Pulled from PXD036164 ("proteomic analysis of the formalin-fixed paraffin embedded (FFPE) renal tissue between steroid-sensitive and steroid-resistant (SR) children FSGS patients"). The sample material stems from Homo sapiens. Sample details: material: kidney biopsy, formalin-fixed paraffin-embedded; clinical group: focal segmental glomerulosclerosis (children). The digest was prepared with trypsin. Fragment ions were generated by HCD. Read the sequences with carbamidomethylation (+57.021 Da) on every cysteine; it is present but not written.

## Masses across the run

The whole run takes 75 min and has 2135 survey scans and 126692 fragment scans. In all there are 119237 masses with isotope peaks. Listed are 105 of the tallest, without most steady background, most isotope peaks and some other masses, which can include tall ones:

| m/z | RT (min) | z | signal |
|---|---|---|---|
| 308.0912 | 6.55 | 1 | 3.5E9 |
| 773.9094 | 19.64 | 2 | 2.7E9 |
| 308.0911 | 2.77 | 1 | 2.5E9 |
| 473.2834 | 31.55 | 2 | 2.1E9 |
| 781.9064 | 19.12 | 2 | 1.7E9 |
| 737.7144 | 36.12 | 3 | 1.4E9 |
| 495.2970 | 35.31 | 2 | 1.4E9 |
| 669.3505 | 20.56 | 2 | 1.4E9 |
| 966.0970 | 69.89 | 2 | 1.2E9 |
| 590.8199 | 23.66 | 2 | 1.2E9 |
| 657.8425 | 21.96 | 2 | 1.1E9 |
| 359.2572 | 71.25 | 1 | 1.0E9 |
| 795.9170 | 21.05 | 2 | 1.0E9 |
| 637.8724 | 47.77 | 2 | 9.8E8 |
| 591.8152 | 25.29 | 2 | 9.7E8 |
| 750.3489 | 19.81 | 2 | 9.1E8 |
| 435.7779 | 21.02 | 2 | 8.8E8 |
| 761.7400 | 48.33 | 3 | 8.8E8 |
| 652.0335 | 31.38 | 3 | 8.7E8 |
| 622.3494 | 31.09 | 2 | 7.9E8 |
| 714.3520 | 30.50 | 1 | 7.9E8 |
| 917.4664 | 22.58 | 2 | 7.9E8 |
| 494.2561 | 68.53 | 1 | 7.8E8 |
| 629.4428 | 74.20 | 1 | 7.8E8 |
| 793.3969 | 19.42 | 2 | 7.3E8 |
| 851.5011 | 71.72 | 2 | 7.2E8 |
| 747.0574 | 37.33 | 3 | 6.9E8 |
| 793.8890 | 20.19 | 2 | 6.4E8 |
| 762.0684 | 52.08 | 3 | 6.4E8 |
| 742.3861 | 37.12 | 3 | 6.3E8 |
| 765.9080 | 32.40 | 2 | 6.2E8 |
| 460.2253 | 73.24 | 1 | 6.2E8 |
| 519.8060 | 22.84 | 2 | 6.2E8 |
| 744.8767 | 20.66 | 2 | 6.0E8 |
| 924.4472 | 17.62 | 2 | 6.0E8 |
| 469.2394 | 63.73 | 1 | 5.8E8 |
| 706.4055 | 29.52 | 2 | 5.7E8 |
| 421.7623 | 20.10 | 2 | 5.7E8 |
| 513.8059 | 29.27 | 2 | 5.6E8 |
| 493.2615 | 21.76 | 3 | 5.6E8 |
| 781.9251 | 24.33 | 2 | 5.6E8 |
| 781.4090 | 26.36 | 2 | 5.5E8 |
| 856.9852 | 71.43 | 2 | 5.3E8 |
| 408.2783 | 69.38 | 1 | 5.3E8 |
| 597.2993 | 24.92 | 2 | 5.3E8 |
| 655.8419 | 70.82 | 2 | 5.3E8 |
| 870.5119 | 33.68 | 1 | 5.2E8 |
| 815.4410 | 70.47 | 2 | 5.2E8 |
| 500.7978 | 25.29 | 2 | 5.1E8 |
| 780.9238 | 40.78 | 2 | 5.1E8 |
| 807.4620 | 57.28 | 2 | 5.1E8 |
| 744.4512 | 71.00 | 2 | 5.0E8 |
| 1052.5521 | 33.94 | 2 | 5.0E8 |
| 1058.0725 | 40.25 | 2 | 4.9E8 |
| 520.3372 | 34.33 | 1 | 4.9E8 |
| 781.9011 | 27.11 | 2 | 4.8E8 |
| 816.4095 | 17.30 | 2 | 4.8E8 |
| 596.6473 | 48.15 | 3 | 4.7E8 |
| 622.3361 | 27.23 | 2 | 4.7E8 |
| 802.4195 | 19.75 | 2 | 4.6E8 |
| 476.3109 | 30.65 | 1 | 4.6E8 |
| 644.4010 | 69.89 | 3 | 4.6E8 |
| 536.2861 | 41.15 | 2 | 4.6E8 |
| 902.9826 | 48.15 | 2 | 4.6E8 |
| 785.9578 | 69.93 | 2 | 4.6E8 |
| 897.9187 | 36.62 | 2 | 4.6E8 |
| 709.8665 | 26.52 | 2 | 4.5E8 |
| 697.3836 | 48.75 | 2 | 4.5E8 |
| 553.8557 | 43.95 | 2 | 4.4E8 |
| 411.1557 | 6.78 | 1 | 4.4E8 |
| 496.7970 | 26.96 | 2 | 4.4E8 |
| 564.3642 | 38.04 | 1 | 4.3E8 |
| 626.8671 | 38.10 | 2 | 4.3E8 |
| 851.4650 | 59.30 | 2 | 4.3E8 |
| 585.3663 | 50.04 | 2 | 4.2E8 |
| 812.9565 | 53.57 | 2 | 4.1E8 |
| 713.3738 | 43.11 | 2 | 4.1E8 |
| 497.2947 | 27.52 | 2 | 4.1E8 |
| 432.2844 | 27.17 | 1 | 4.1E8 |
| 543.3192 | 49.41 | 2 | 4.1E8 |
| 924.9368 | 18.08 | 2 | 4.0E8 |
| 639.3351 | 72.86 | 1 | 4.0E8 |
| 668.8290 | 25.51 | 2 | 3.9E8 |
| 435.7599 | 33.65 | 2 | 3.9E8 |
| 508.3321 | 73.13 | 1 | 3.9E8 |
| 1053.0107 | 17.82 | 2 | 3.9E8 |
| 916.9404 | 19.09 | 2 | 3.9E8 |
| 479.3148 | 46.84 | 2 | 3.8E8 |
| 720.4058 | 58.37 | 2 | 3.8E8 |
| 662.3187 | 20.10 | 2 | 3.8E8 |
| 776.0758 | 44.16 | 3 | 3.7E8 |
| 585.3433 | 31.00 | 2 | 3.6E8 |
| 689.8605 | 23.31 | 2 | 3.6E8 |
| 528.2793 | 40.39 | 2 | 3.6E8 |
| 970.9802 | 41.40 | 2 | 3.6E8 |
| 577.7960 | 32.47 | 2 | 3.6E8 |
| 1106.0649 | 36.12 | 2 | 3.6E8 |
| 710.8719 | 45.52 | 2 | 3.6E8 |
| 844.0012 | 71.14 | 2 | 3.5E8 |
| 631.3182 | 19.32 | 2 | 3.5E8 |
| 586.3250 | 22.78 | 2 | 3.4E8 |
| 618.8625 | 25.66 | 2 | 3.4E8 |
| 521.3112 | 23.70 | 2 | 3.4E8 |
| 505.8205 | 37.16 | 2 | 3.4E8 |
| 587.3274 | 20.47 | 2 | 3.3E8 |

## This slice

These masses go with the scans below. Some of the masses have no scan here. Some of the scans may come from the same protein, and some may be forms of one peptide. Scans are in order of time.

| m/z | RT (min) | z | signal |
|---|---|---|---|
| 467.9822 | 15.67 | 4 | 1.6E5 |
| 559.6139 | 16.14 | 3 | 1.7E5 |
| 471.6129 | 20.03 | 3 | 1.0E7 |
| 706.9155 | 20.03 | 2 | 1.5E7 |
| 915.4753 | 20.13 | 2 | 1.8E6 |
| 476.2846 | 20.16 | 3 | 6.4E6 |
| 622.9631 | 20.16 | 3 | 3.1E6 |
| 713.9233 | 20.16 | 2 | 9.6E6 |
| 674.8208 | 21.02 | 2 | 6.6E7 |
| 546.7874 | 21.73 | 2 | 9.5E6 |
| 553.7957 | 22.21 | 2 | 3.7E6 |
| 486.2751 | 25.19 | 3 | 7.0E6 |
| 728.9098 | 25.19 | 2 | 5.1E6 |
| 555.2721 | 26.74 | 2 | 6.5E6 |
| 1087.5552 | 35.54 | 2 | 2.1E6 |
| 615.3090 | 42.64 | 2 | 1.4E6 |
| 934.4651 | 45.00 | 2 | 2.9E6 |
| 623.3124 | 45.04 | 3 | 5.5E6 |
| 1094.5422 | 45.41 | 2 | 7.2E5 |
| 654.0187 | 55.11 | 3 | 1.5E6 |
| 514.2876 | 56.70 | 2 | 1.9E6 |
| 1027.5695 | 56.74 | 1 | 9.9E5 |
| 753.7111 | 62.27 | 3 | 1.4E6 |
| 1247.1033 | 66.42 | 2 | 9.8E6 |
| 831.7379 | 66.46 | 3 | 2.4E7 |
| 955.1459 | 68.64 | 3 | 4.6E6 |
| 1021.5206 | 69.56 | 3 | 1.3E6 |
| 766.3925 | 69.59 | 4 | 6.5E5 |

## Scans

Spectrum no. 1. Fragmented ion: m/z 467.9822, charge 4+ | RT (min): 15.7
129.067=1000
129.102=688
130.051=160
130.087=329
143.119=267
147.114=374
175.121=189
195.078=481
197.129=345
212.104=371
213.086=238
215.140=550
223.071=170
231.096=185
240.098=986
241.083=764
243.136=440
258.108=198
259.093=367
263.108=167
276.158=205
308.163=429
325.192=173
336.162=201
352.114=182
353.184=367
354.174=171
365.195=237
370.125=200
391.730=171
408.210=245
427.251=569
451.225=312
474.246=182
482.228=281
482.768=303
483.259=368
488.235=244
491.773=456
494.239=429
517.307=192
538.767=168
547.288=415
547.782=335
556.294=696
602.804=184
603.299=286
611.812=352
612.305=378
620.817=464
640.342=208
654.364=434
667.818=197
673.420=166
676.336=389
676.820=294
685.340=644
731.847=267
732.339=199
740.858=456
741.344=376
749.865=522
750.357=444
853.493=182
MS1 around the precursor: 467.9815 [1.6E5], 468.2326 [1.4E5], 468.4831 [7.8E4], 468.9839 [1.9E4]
Top candidate: EQLEEEEEAK(+14.02)HNLEK
Estimated confidence: tentative
Alternative assignments: EQLEEEEEAKHNLE(+14.02)K, doubtful
The site of the modification is ambiguous.
Explained peaks (first sequence):
129.102 y1-18
130.087 y1-17
147.114 y1
240.098 b2-18
241.083 b2-17
243.136 y4-18^2+
258.108 b2
259.093 int EE
276.158 y2
353.184 b3-18
354.174 b3-17
365.195 int HNL
391.730 y6^2+
427.251 y7^2+
482.228 b4-18
482.768 y8-18^2+
483.259 y8-17^2+
491.773 y8^2+
494.239 int HNLE
547.288 y9-18^2+
547.782 y9-17^2+
556.294 y9^2+
611.812 y10-18^2+
612.305 y10-17^2+
620.817 y10^2+
640.342 y5
676.336 y11-18^2+
676.820 y11-17^2+
685.340 y11^2+
740.858 y12-18^2+
741.344 y12-17^2+
749.865 y12^2+
853.493 y7

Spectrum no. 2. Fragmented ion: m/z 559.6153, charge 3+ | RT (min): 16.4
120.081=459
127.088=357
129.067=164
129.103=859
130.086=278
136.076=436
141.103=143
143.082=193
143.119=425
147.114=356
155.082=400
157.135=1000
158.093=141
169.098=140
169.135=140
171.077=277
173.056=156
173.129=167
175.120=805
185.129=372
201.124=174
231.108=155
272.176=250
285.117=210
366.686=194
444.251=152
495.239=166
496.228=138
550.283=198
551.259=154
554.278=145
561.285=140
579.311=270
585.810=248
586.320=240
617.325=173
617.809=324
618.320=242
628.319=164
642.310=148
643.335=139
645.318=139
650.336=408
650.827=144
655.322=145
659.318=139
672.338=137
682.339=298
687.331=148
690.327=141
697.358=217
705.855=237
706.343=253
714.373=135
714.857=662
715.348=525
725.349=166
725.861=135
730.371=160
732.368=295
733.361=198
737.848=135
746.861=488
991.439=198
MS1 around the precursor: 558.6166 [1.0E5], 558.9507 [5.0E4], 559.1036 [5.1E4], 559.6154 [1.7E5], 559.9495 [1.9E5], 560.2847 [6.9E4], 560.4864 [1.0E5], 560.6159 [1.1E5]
Top candidate: ALEEAM(+15.99)EQK(+14.02)AELER
Estimated confidence: leaning
Alternative assignments: ALEEAM(+15.99)E(+14.02)QKAELER, doubtful
The site of the modification is ambiguous.
Explained peaks (first sequence):
157.135 a2
158.093 y1-17
175.120 y1
185.129 b2
444.251 y7^2+
585.810 y10-64^2+
617.325 y5
617.809 y10^2+
650.336 y11-64^2+
682.339 y11^2+
687.331 b12^2+
714.857 y12-64^2+
737.848 y12-18^2+
746.861 y12^2+

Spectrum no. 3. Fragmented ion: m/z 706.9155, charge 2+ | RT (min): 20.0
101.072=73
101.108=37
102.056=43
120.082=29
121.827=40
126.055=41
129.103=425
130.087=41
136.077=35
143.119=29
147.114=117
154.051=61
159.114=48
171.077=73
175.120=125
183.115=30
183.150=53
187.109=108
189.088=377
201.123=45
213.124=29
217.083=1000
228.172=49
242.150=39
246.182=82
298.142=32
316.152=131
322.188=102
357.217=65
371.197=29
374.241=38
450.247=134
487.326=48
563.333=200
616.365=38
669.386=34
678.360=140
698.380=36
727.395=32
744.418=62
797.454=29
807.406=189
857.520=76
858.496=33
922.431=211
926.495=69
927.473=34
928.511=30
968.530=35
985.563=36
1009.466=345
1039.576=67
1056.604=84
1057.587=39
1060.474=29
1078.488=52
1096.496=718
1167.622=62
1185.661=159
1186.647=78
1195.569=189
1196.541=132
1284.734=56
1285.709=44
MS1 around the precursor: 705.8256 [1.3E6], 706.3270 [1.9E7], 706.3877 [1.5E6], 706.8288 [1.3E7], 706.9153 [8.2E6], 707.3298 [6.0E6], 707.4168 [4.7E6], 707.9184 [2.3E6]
Top candidate: KVEAQLQELQVK
Estimated confidence: confident
Alternative assignments: none
Explained peaks:
101.072 imm. Q
101.108 a1
102.056 imm. E
129.103 y1-18
130.087 y1-17
147.114 y1
228.172 b2
246.182 y2
357.217 b3
374.241 y3
487.326 y4
616.365 y5
669.386 b6
727.395 y6-17
744.418 y6
797.454 b7
857.520 y7
926.495 b8
968.530 y8-17
985.563 y8
1039.576 b9
1056.604 y9
1167.622 b10
1185.661 y10
1284.734 y11

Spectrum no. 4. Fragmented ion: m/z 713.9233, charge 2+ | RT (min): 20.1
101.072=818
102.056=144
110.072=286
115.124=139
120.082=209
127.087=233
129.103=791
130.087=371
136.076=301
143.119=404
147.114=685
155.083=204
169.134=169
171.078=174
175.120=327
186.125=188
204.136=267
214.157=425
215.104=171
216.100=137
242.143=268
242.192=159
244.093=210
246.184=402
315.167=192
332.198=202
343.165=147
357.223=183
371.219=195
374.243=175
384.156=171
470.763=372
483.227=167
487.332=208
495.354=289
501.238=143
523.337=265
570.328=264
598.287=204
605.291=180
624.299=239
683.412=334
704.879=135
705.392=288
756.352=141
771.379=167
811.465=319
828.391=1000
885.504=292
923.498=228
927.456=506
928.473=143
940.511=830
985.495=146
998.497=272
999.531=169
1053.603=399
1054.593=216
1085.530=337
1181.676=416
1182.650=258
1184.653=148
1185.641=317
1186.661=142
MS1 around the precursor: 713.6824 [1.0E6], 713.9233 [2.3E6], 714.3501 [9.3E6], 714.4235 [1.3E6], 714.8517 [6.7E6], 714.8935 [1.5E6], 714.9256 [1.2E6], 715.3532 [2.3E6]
Relative to scan 3, this peptide measures about 14.02 Da heavier. Recurring here: that scan's y1, y2, y3, y4 and y10. Moved by the same mass: scan 3's b2 to 242.192, b6 to 683.412, b7 to 811.465, b8 to 940.511, b9 to 1053.603.
Top candidate: K(+14.02)VEAQLQELQVK
Estimated confidence: fairly confident
Alternative assignments: none
Explained peaks:
101.072 imm. Q
102.056 imm. E
115.124 a1
129.103 y1-18
130.087 y1-17
147.114 y1
242.192 b2
246.184 y2
374.243 y3
470.763 b8^2+
487.332 y4
570.328 b5
683.412 b6
705.392 p-17^2+
811.465 b7
923.498 b8-17
940.511 b8
1053.603 b9
1181.676 b10
1185.641 y10

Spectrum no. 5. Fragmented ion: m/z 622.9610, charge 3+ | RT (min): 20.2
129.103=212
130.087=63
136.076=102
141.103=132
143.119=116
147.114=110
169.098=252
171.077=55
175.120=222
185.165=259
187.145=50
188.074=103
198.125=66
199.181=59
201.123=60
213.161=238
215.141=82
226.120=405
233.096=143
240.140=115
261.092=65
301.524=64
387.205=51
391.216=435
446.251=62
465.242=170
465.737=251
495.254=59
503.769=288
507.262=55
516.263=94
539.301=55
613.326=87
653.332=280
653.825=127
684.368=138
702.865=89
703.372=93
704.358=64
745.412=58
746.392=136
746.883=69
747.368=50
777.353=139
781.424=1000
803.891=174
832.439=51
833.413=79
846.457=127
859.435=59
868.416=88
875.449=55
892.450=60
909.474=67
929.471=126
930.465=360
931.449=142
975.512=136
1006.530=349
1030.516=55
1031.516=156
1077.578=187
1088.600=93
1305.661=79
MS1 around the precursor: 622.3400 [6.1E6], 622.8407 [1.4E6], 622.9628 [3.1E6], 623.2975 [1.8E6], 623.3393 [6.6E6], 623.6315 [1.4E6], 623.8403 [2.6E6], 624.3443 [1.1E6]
Top candidate: MEDSVGCLETAEEVK(+14.02)R
Estimated confidence: tentative
Alternative assignments: MEDSVGCLETAEE(+14.02)VKR, doubtful; MEDSVGCLETAE(+14.02)EVKR, doubtful
The site of the modification is ambiguous.
Explained peaks (first sequence):
175.120 y1
233.096 a2
261.092 b2
653.332 y11^2+
702.865 y12^2+
703.372 y12^2+ iso1
745.412 y6
746.392 y13^2+
803.891 y14^2+
846.457 y7
868.416 y15^2+
975.512 y8
1088.600 y9
1305.661 y11

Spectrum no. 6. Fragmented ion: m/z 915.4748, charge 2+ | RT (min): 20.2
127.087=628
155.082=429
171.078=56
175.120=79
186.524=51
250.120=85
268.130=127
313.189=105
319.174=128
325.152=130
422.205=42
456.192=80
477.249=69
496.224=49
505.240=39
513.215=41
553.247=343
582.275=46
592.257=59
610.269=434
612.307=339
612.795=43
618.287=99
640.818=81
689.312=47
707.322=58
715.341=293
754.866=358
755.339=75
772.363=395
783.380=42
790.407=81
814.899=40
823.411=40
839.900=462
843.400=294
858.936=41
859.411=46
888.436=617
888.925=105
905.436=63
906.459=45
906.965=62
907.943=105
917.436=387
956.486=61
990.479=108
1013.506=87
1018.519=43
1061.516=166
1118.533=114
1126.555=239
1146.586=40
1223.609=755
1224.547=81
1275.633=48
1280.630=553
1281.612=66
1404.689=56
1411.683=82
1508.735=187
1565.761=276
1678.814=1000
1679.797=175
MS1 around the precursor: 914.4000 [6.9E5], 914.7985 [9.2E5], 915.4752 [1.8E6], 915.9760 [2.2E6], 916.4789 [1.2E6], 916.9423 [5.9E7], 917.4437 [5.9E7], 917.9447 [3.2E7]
Top candidate: IAQLEEQLDNETK(+14.02)ER
Estimated confidence: doubtful
Alternative assignments: IAQLEEQLDNETKE(+14.02)R, doubtful; IAQLEEQLDNE(+14.02)TKER, doubtful
The site of the modification is ambiguous.
Explained peaks (first sequence):
175.120 y1
313.189 b3
790.407 y6
814.899 y13-17^2+
823.411 y13^2+
858.936 y14^2+
905.436 y7
906.459 p-18^2+
906.965 p-17^2+
1018.519 y8
1146.586 y9
1275.633 y10
1404.689 y11

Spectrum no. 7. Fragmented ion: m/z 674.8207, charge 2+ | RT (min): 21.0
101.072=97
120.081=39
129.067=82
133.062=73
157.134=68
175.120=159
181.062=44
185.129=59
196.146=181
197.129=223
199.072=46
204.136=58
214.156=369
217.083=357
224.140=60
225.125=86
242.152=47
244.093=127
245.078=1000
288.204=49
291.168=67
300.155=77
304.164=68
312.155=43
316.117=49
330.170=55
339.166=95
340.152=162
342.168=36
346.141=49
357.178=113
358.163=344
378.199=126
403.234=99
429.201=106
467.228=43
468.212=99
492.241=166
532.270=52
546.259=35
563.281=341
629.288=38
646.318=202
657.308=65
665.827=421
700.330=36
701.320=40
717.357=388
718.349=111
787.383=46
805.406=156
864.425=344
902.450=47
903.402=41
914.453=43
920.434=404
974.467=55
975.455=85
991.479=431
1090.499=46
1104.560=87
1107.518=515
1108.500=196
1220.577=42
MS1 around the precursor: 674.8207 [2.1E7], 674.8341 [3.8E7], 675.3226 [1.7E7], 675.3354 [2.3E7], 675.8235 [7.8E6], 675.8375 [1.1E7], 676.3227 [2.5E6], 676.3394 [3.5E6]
Top candidate: DELADEIANSSGK
Estimated confidence: confident
Alternative assignments: none
Explained peaks:
157.134 int LA-28
185.129 int LA
204.136 y2
217.083 a2
245.078 b2
291.168 y3
300.155 int LAD
316.117 int ADE
330.170 a3
340.152 b3-18
346.141 int NSSG
358.163 b3
378.199 y4
429.201 b4
492.241 y5
546.259 y6-17
563.281 y6
805.406 y8
903.402 y9-17
920.434 y9
991.479 y10
1104.560 y11
Likely also present: QIDQFANEVER, 2+, precursor 674.83. Ions: y1 175.120, b2 242.152, y2 304.164, b3 357.178, y3 403.234, y5 646.318, y6 717.357, y7 864.425, y9 1107.518

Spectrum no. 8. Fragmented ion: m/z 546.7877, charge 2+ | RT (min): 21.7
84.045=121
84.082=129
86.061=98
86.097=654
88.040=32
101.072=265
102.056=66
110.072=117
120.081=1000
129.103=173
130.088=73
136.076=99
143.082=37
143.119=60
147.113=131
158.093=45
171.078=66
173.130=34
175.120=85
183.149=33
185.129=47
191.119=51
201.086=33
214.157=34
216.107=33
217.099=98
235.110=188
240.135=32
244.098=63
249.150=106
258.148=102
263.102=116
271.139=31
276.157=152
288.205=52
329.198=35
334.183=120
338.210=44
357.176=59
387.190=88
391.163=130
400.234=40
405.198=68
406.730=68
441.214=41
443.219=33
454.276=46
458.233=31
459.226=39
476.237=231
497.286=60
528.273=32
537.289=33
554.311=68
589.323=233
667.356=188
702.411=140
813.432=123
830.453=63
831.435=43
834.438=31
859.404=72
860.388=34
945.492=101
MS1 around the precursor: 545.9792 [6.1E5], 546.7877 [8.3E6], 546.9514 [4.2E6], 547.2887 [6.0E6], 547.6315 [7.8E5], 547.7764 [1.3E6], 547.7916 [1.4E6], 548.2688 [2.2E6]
Top candidate: FDQLLAEEK
Estimated confidence: confident
Alternative assignments: none
Explained peaks:
84.045 imm. E-18
84.082 imm. K-17
86.097 imm. L/I
88.040 imm. D
101.072 imm. Q
102.056 imm. E
120.081 imm. F
129.103 y1-18
130.088 y1-17
147.113 y1
185.129 int LA
201.086 int AE
235.110 a2
258.148 y2-18
263.102 b2
276.157 y2
357.176 int DQL
387.190 y3-18
391.163 b3
405.198 y3
406.730 y7-18^2+
458.233 y4-18
476.237 y4
589.323 y5
702.411 y6
813.432 y7-17
830.453 y7
945.492 y8

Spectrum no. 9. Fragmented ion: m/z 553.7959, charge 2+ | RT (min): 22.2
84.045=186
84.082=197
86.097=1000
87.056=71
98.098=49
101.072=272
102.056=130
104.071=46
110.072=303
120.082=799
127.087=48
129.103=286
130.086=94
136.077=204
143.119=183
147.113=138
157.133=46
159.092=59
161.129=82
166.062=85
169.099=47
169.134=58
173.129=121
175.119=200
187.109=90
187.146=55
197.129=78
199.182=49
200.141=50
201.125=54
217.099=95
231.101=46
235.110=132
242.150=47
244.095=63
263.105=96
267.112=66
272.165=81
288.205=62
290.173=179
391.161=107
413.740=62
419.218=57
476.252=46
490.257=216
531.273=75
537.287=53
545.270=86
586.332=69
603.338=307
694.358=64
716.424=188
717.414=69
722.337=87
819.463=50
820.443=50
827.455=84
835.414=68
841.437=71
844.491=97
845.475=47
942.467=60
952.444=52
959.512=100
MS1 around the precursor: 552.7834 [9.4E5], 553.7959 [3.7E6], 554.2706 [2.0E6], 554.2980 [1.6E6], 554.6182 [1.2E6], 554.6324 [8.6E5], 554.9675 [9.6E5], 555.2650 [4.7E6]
Relative to scan 8, this peptide measures about 14.02 Da heavier. Shared peaks include scan 8's b2, b3 and y1. Moved by the same mass: that scan's y2 to 290.173, y3 to 419.218, y4 to 490.257, y5 to 603.338, y6 to 716.424.
Top candidate: FDQLLAEE(+14.02)K
Estimated confidence: fairly confident
Alternative assignments: none
Explained peaks:
84.045 imm. E-18
84.082 imm. K-17
86.097 imm. L/I
101.072 imm. Q
102.056 imm. E
120.082 imm. F
129.103 y1-18
130.086 y1-17
147.113 y1
235.110 a2
242.150 int QL
244.095 int DQ
263.105 b2
272.165 y2-18
290.173 y2
391.161 b3
413.740 y7-18^2+
419.218 y3
490.257 y4
603.338 y5
716.424 y6
827.455 y7-17
844.491 y7
942.467 b8-18
959.512 y8

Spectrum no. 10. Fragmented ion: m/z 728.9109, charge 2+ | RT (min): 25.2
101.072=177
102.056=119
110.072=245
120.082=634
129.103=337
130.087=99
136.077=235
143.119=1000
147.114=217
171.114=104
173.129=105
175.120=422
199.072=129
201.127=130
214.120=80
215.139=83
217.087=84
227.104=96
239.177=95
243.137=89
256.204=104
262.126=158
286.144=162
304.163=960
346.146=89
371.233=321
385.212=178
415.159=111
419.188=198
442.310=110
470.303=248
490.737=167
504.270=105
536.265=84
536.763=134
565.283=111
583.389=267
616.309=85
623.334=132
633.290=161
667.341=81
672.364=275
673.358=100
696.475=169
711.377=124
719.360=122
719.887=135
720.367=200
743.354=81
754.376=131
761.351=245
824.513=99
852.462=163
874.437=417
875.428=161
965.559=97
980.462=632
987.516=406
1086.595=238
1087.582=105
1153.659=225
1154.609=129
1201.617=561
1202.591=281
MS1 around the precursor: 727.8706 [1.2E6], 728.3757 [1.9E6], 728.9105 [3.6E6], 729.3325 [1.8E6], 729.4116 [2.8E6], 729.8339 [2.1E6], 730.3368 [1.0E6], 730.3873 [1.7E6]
Top candidate: LK(+14.02)DVLLQVDDER
Estimated confidence: fairly confident
Alternative assignments: none
Explained peaks:
101.072 imm. Q
102.056 imm. E
175.120 y1
239.177 b2-17
256.204 b2
304.163 y2
371.233 b3
419.188 y3
442.310 a4
470.303 b4
583.389 b5
633.290 y5
672.364 y11^2+
696.475 b6
761.351 y6
874.437 y7
987.516 y8
1086.595 y9
1153.659 b10
1201.617 y10

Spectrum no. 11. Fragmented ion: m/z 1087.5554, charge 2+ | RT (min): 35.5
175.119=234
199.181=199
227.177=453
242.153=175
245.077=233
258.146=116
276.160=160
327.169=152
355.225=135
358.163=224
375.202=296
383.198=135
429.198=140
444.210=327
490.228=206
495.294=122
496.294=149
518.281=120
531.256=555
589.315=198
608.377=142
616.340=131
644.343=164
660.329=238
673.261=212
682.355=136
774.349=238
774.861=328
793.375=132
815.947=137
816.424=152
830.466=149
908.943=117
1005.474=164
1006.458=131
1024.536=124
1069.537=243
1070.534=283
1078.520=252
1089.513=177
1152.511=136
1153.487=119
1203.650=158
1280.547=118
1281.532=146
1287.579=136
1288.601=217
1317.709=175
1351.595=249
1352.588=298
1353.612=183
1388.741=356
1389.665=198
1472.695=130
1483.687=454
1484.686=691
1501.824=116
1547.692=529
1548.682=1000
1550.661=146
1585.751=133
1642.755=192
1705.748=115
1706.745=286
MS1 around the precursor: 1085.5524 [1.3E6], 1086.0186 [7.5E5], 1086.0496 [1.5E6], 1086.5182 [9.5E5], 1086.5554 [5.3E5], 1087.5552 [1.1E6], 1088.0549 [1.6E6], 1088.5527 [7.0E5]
Relative to scan 7, the neutral mass is about 825.47 Da heavier. Shared peaks include that scan's b2, b3 and b4. Shifted by that mass: that scan's y4 to 1203.650 (y12 here), y5 to 1317.709 (y13 here), y6 to 1388.741 (y14 here).
Top candidate: DELADEIANSSGK(+14.02)GALALEEK
Estimated confidence: fairly confident
Alternative assignments: none
Explained peaks:
245.077 b2
258.146 y2-18
276.160 y2
358.163 b3
429.198 b4
518.281 y4
589.315 y5
673.261 b6
793.375 b16^2+
815.947 y16^2+
830.466 y8
1005.474 b20-18^2+
1078.520 p-18^2+
1203.650 y12
1317.709 y13
1388.741 y14
1472.695 b15
1501.824 y15
1585.751 b16

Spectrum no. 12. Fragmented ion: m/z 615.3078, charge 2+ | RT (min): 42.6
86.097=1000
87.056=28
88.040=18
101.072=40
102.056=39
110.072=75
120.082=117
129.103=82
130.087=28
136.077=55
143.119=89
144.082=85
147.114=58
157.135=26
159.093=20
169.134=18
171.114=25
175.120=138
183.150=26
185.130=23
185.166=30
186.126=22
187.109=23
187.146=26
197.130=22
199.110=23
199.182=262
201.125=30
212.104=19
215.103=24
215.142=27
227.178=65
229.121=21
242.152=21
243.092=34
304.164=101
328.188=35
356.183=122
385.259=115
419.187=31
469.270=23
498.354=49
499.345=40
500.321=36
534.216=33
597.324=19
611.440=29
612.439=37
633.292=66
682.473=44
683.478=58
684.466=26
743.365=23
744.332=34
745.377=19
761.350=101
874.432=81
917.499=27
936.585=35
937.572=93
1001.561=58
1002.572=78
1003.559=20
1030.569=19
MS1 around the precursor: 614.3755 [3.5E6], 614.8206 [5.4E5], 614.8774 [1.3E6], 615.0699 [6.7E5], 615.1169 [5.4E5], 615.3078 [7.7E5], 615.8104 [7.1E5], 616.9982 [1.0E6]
Compared with scan 10, this peptide measures about 227.21 Da lighter. Recurring here: that scan's y1, y2, y3, y5, y6 and y7. Moved by the same mass: that scan's b5 to 356.183 (b3 here), b6 to 469.270 (b4 here).
Top candidate: (+27.99)-DVLLQVDDER
Estimated confidence: leaning
Alternative assignments: none
Explained peaks:
86.097 imm. L/I
88.040 imm. D
101.072 imm. Q
102.056 imm. E
175.120 y1
199.182 int LL-28
215.103 a2
227.178 int LL
242.152 int LQ
304.164 y2
328.188 a3
356.183 b3
419.187 y3
469.270 b4
534.216 y4
597.324 b5
633.292 y5
744.332 y6-17
761.350 y6
874.432 y7

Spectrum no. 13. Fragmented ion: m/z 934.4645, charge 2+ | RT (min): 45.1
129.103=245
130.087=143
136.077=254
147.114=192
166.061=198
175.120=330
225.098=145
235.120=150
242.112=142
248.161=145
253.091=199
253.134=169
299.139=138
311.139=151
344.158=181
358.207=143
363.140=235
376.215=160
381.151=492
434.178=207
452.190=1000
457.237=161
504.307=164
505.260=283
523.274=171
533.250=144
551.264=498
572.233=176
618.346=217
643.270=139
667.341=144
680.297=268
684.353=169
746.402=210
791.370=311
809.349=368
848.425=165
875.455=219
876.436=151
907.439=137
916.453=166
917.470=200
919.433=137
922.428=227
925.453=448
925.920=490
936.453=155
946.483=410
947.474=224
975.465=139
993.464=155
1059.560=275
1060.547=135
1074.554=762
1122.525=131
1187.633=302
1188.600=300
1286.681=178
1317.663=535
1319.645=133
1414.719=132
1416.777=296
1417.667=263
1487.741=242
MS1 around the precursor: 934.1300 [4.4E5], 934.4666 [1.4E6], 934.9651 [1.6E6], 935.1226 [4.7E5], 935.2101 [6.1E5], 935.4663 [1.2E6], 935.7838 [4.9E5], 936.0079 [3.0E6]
Top candidate: (+27.99)-HSQAVEELAEQLEQTK
Estimated confidence: fairly confident
Alternative assignments: none
Explained peaks:
129.103 y1-18
130.087 y1-17
147.114 y1
166.061 b1
225.098 a2
248.161 y2
253.091 b2
358.207 y3-18
363.140 b3-18
376.215 y3
381.151 b3
434.178 b4-18
452.190 b4
505.260 y4
533.250 b5-18
551.264 b5
618.346 y5
680.297 b6
746.402 y6
809.349 b7
875.455 y7
922.428 b8
925.453 p-18^2+
946.483 y8
975.465 b9-18
993.464 b9
1059.560 y9
1122.525 b10
1188.600 y10
1317.663 y11
1487.741 y13

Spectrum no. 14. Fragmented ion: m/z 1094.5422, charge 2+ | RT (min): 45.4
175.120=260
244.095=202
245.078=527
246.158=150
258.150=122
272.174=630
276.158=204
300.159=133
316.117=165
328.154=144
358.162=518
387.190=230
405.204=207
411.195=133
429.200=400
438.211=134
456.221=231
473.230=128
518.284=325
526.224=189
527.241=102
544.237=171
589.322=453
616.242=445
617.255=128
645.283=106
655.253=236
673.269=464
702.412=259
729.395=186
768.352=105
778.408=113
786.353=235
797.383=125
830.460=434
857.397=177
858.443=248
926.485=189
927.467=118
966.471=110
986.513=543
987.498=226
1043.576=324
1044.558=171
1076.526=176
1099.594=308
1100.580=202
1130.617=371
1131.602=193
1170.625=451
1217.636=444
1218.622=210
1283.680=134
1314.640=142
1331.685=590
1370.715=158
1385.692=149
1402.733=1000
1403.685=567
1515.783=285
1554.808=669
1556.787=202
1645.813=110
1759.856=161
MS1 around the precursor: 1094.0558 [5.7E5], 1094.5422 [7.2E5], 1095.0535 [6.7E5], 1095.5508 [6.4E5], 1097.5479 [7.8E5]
Compared with scan 11, this peptide measures about 13.97 Da heavier. The peaks in common include that scan's b2, b3, b4, b6, y2, y4, y5 and y8. Shifted by that mass: that scan's y12 to 1217.636, y13 to 1331.685, y14 to 1402.733, y15 to 1515.783.
Top candidate: DELADEIANSSGK(+27.99)GALALEEK
Estimated confidence: fairly confident
Alternative assignments: none
Explained peaks:
245.078 b2
276.158 y2
300.159 int LAD
316.117 int ADE
358.162 b3
387.190 y3-18
405.204 y3
411.195 b4-18
429.200 b4
518.284 y4
526.224 b5-18
589.322 y5
655.253 b6-18
673.269 b6
702.412 y6
768.352 b7-18
786.353 b7
830.460 y8
857.397 b8
1043.576 y10
1130.617 y11
1217.636 y12
1314.640 y13-17
1331.685 y13
1385.692 y14-17
1402.733 y14
1515.783 y15
1759.856 y17

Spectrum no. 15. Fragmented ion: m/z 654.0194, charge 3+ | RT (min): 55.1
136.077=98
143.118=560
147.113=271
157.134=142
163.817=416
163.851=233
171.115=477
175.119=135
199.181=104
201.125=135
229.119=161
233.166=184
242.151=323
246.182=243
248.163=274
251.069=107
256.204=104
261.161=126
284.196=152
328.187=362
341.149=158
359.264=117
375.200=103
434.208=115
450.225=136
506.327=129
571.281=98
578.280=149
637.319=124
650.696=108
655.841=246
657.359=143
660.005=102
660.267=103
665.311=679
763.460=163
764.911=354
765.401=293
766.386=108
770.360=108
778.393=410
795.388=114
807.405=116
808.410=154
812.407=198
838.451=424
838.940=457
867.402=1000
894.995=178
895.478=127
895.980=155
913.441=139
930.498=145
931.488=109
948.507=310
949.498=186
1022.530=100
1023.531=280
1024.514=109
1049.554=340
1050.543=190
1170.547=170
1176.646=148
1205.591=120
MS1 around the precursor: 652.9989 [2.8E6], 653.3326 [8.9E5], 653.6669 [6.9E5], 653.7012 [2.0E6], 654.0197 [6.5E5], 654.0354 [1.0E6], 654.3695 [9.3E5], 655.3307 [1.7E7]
Top candidate: unknown

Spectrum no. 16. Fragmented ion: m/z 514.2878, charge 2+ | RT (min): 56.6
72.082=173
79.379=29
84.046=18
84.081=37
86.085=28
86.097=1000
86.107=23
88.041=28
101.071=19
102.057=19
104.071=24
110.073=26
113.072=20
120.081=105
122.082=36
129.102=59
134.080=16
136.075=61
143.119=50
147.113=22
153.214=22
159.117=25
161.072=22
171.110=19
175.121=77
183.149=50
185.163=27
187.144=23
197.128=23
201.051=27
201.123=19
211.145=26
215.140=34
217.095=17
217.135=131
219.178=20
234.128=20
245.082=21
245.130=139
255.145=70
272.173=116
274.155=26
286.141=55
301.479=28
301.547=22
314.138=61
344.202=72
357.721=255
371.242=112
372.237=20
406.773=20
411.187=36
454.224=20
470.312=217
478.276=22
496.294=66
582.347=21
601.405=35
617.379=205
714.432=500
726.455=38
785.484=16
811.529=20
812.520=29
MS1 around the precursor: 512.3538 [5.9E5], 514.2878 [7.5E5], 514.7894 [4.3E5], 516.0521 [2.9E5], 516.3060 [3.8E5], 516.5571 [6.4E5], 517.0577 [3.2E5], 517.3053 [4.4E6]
Top candidate: (+27.99)-GDLPFVVPR
Estimated confidence: fairly confident
Alternative assignments: none
Explained peaks:
72.082 imm. V
86.097 imm. L/I
88.041 imm. D
120.081 imm. F
175.121 y1
183.149 int LP-28
197.128 int VP
201.051 b2
211.145 int LP
217.135 int PF-28
245.130 int PF
255.145 y2-17
272.173 y2
286.141 a3
314.138 b3
357.721 y6^2+
371.242 y3
411.187 b4
470.312 y4
617.379 y5
714.432 y6

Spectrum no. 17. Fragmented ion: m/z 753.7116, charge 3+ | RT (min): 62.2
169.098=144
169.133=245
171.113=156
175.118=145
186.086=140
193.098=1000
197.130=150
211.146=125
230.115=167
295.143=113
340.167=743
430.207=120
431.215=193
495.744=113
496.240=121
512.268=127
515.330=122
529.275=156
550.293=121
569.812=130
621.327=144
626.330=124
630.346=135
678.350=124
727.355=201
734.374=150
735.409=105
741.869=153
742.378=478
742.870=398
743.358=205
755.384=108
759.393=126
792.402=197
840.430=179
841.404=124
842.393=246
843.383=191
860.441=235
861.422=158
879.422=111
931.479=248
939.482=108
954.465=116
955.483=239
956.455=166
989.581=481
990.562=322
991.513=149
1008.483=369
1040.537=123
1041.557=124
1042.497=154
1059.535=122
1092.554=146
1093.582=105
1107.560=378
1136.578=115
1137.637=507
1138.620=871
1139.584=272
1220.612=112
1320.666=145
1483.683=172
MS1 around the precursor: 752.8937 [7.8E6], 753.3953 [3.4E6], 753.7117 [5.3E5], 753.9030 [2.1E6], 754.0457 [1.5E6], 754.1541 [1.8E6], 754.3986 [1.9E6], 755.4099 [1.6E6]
Top candidate: TQLEELEDELQATEDAK(+27.99)LR
Estimated confidence: tentative
Alternative assignments: none
Explained peaks:
175.118 y1
230.115 b2
515.330 y4
630.346 y5
759.393 y6
860.441 y7
931.479 y8
1059.535 y9
1483.683 b13-17

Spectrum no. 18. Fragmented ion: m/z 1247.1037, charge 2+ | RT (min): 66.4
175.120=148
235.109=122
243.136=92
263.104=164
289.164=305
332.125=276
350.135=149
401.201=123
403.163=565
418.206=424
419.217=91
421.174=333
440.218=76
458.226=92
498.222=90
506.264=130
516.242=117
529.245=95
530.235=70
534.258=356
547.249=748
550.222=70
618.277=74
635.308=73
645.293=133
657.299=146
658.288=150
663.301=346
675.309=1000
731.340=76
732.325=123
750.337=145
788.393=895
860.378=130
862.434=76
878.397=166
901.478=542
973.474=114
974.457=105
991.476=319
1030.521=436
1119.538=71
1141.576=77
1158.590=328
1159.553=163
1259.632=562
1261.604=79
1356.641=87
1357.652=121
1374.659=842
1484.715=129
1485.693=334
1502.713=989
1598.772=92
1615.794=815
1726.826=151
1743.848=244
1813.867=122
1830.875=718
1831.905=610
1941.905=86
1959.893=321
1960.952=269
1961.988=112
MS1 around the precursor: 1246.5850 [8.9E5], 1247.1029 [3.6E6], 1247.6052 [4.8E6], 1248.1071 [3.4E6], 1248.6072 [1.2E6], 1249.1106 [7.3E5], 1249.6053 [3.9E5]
Top candidate: DFSALESQLQDTQELLQEENR
Estimated confidence: confident
Alternative assignments: none
Explained peaks:
175.120 y1
235.109 a2
243.136 int LE
263.104 b2
289.164 y2
332.125 b3-18
350.135 b3
403.163 b4-18
418.206 y3
421.174 b4
458.226 int LESQ
506.264 a5
534.258 b5
547.249 y4
635.308 a6
645.293 b6-18
657.299 y5-18
658.288 y5-17
663.301 b6
675.309 y5
732.325 b7-18
750.337 b7
788.393 y6
860.378 b8-18
878.397 b8
901.478 y7
973.474 b9-18
974.457 b9-17
991.476 b9
1030.521 y8
1119.538 b10
1158.590 y9
1259.632 y10
1356.641 y11-18
1357.652 y11-18 iso1
1374.659 y11
1484.715 y12-18
1485.693 y12-17
1502.713 y12
1598.772 y13-17
1615.794 y13
1726.826 y14-17
1743.848 y14
1813.867 y15-17

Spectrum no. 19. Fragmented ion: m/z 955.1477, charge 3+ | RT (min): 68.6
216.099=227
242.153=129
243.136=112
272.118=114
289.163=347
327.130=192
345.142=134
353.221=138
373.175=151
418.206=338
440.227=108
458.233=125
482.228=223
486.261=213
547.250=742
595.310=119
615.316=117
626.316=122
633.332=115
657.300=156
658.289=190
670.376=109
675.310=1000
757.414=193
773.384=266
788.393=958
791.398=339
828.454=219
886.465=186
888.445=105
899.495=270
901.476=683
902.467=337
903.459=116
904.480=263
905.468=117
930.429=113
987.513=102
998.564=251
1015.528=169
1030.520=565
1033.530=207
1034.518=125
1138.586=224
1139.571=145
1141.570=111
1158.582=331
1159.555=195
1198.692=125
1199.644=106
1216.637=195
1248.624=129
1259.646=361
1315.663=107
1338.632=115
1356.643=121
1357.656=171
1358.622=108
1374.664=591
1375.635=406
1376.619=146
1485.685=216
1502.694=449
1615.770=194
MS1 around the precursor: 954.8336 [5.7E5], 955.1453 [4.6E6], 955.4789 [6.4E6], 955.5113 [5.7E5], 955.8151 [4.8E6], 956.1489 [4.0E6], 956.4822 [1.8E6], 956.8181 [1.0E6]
Compared with scan 18, the neutral mass is about 370.23 Da heavier. The peaks in common include scan 18's y5, y6, y7, y8, y9, y10, y11 and y12. Shifted by that mass: scan 18's b2 to 633.332 (b5 here), b4 to 791.398 (b7 here), b5 to 904.480 (b8 here), b6 to 1033.530 (b9 here), b8 to 1248.624 (b11 here).
Top candidate: (+27.99)-LTKDFSALESQLQDTQELLQEENR
Estimated confidence: tentative
Alternative assignments: LTK(+27.99)DFSALESQLQDTQELLQEENR, doubtful
The site of the modification is ambiguous.
Explained peaks (first sequence):
216.099 int SQ
242.153 int QL
243.136 b2
289.163 y2
327.130 int ESQ-18
345.142 int ESQ
353.221 b3-18
418.206 y3
486.261 b4
547.250 y4
615.316 b5-18
633.332 b5
657.300 y5-18
658.289 y5-17
675.310 y5
773.384 b7-18
788.393 y6
791.398 b7
886.465 b8-18
901.476 y7
904.480 b8
1015.528 b9-18
1030.520 y8
1033.530 b9
1141.570 y9-17
1158.582 y9
1248.624 b11
1259.646 y10
1356.643 y11-18
1357.656 y11-18 iso1
1374.664 y11
1485.685 y12-17
1502.694 y12

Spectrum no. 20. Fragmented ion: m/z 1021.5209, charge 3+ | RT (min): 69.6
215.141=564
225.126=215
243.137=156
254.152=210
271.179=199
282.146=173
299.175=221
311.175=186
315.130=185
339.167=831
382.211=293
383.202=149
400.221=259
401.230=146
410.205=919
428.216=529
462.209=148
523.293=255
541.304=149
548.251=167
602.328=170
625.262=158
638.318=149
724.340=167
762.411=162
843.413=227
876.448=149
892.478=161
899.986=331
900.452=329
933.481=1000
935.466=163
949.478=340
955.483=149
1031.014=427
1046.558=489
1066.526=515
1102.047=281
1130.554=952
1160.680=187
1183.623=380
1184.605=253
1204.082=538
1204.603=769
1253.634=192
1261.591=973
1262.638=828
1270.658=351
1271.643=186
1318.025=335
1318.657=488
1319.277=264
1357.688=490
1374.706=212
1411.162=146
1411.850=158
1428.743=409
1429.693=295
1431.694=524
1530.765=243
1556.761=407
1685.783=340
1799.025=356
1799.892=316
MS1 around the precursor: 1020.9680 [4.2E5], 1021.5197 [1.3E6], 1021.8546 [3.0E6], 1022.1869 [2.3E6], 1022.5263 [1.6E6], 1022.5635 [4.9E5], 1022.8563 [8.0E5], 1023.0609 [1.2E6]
Top candidate: ELGGAIDFGAAYVLEQASSHIGNSTQATVR
Estimated confidence: confident
Alternative assignments: none
Explained peaks:
215.141 a2
225.126 b2-18
243.137 b2
282.146 b3-18
339.167 b4-18
400.221 a5
410.205 b5-18
428.216 b5
523.293 b6-18
541.304 b6
638.318 b7-18
762.411 y7
843.413 y16^2+
876.448 y8
933.481 y9
949.478 y18^2+
1031.014 y19^2+
1046.558 y10
1066.526 y20^2+
1102.047 y21^2+
1130.554 y22^2+
1183.623 y11
1204.082 y23^2+
1253.634 y12-17
1270.658 y12
1357.688 y13
1428.743 y14
1556.761 y15

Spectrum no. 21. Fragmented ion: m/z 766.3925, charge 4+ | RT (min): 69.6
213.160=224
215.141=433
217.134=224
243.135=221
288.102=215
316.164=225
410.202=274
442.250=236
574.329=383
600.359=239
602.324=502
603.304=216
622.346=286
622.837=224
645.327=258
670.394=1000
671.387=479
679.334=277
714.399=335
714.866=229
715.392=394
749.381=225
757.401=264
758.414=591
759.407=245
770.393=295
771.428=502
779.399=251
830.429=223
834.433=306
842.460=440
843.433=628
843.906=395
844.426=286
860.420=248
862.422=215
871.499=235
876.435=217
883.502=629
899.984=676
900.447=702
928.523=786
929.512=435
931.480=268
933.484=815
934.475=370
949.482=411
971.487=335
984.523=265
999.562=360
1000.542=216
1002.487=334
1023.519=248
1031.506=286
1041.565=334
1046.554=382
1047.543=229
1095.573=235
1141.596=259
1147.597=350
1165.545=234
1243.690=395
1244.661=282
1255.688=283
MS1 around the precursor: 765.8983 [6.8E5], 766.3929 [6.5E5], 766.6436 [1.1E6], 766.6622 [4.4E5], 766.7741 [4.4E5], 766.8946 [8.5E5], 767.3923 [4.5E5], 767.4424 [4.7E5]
Same neutral mass as scan 20, in a different charge state and at about the same time. Recurring here: that scan's b2, y9, y10 and y18^2+.
Top candidate: ELGGAIDFGAAYVLEQASSHIGNSTQATVR
Estimated confidence: fairly confident
Alternative assignments: none
Explained peaks:
215.141 a2
243.135 b2
410.202 b5-18
574.329 y5
679.334 y13^2+
714.866 y14^2+
770.393 y15-17^2+
860.420 b9
933.484 y9
949.482 y18^2+
1002.487 b11
1046.554 y10
1165.545 b12

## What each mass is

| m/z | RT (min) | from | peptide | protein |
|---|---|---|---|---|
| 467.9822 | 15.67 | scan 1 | EQLEEEEEAK(+14.02)HNLEK (uncertain) | MYH9, if the peptide is right |
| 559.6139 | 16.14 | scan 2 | ALEEAM(+15.99)EQK(+14.02)AELER (site uncertain) | MYH9 |
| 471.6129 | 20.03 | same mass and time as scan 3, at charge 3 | KVEAQLQELQVK | MYH9 |
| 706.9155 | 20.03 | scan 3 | KVEAQLQELQVK | MYH9 |
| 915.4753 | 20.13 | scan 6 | IAQLEEQLDNETK(+14.02)ER (only a guess) | MYH9, if the peptide is right |
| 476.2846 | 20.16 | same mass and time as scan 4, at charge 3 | K(+14.02)VEAQLQELQVK | MYH9 |
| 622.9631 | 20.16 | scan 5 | MEDSVGCLETAEEVK(+14.02)R (site uncertain) | MYH9 |
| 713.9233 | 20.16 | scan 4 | K(+14.02)VEAQLQELQVK | MYH9 |
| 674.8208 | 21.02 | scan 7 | DELADEIANSSGK | MYH9 |
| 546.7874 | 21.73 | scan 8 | FDQLLAEEK | MYH9 (or a close relative) |
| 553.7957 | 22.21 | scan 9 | FDQLLAEE(+14.02)K | MYH9 (or a close relative) |
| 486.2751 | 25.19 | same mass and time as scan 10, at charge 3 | LK(+14.02)DVLLQVDDER | MYH9 |
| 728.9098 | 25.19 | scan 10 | LK(+14.02)DVLLQVDDER | MYH9 |
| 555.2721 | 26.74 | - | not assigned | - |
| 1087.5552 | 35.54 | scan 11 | DELADEIANSSGK(+14.02)GALALEEK | MYH9 |
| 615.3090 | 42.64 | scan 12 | (+27.99)-DVLLQVDDER (uncertain) | MYH9, if the peptide is right |
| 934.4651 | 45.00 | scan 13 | (+27.99)-HSQAVEELAEQLEQTK | MYH9 |
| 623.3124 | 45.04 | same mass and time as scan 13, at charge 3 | (+27.99)-HSQAVEELAEQLEQTK | MYH9 |
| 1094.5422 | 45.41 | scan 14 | DELADEIANSSGK(+27.99)GALALEEK | MYH9 |
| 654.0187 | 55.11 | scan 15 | not assigned | - |
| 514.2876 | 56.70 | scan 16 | (+27.99)-GDLPFVVPR | MYH9 |
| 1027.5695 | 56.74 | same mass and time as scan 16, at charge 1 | (+27.99)-GDLPFVVPR | MYH9 |
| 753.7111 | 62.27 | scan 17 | TQLEELEDELQATEDAK(+27.99)LR (only a guess) | MYH9 (or a close relative), if the peptide is right |
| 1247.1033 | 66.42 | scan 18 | DFSALESQLQDTQELLQEENR | MYH9 |
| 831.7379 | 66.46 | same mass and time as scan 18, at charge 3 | DFSALESQLQDTQELLQEENR | MYH9 |
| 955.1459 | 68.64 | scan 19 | (+27.99)-LTKDFSALESQLQDTQELLQEENR (site uncertain) | MYH9 |
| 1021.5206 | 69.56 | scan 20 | ELGGAIDFGAAYVLEQASSHIGNSTQATVR | ATL3 |
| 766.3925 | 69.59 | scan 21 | ELGGAIDFGAAYVLEQASSHIGNSTQATVR | ATL3 |

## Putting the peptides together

- Scans 2, 3, 4, 5, 7, 8, 9, 10, 11, 13, 14, 16, 18 and 19: 11 peptides of Myosin-9 (MYH9, P35579). These scans cover residues 1194-1209, 1249-1260, 1299-1322, 1373-1388, 1446-1454, 1484-1497, 1704-1724, 1844-1855 and 1924-1932 of its 1960 residues. 1 of the peptides could also come from a close relative. Scans 1, 6, 12 and 17 may belong here too.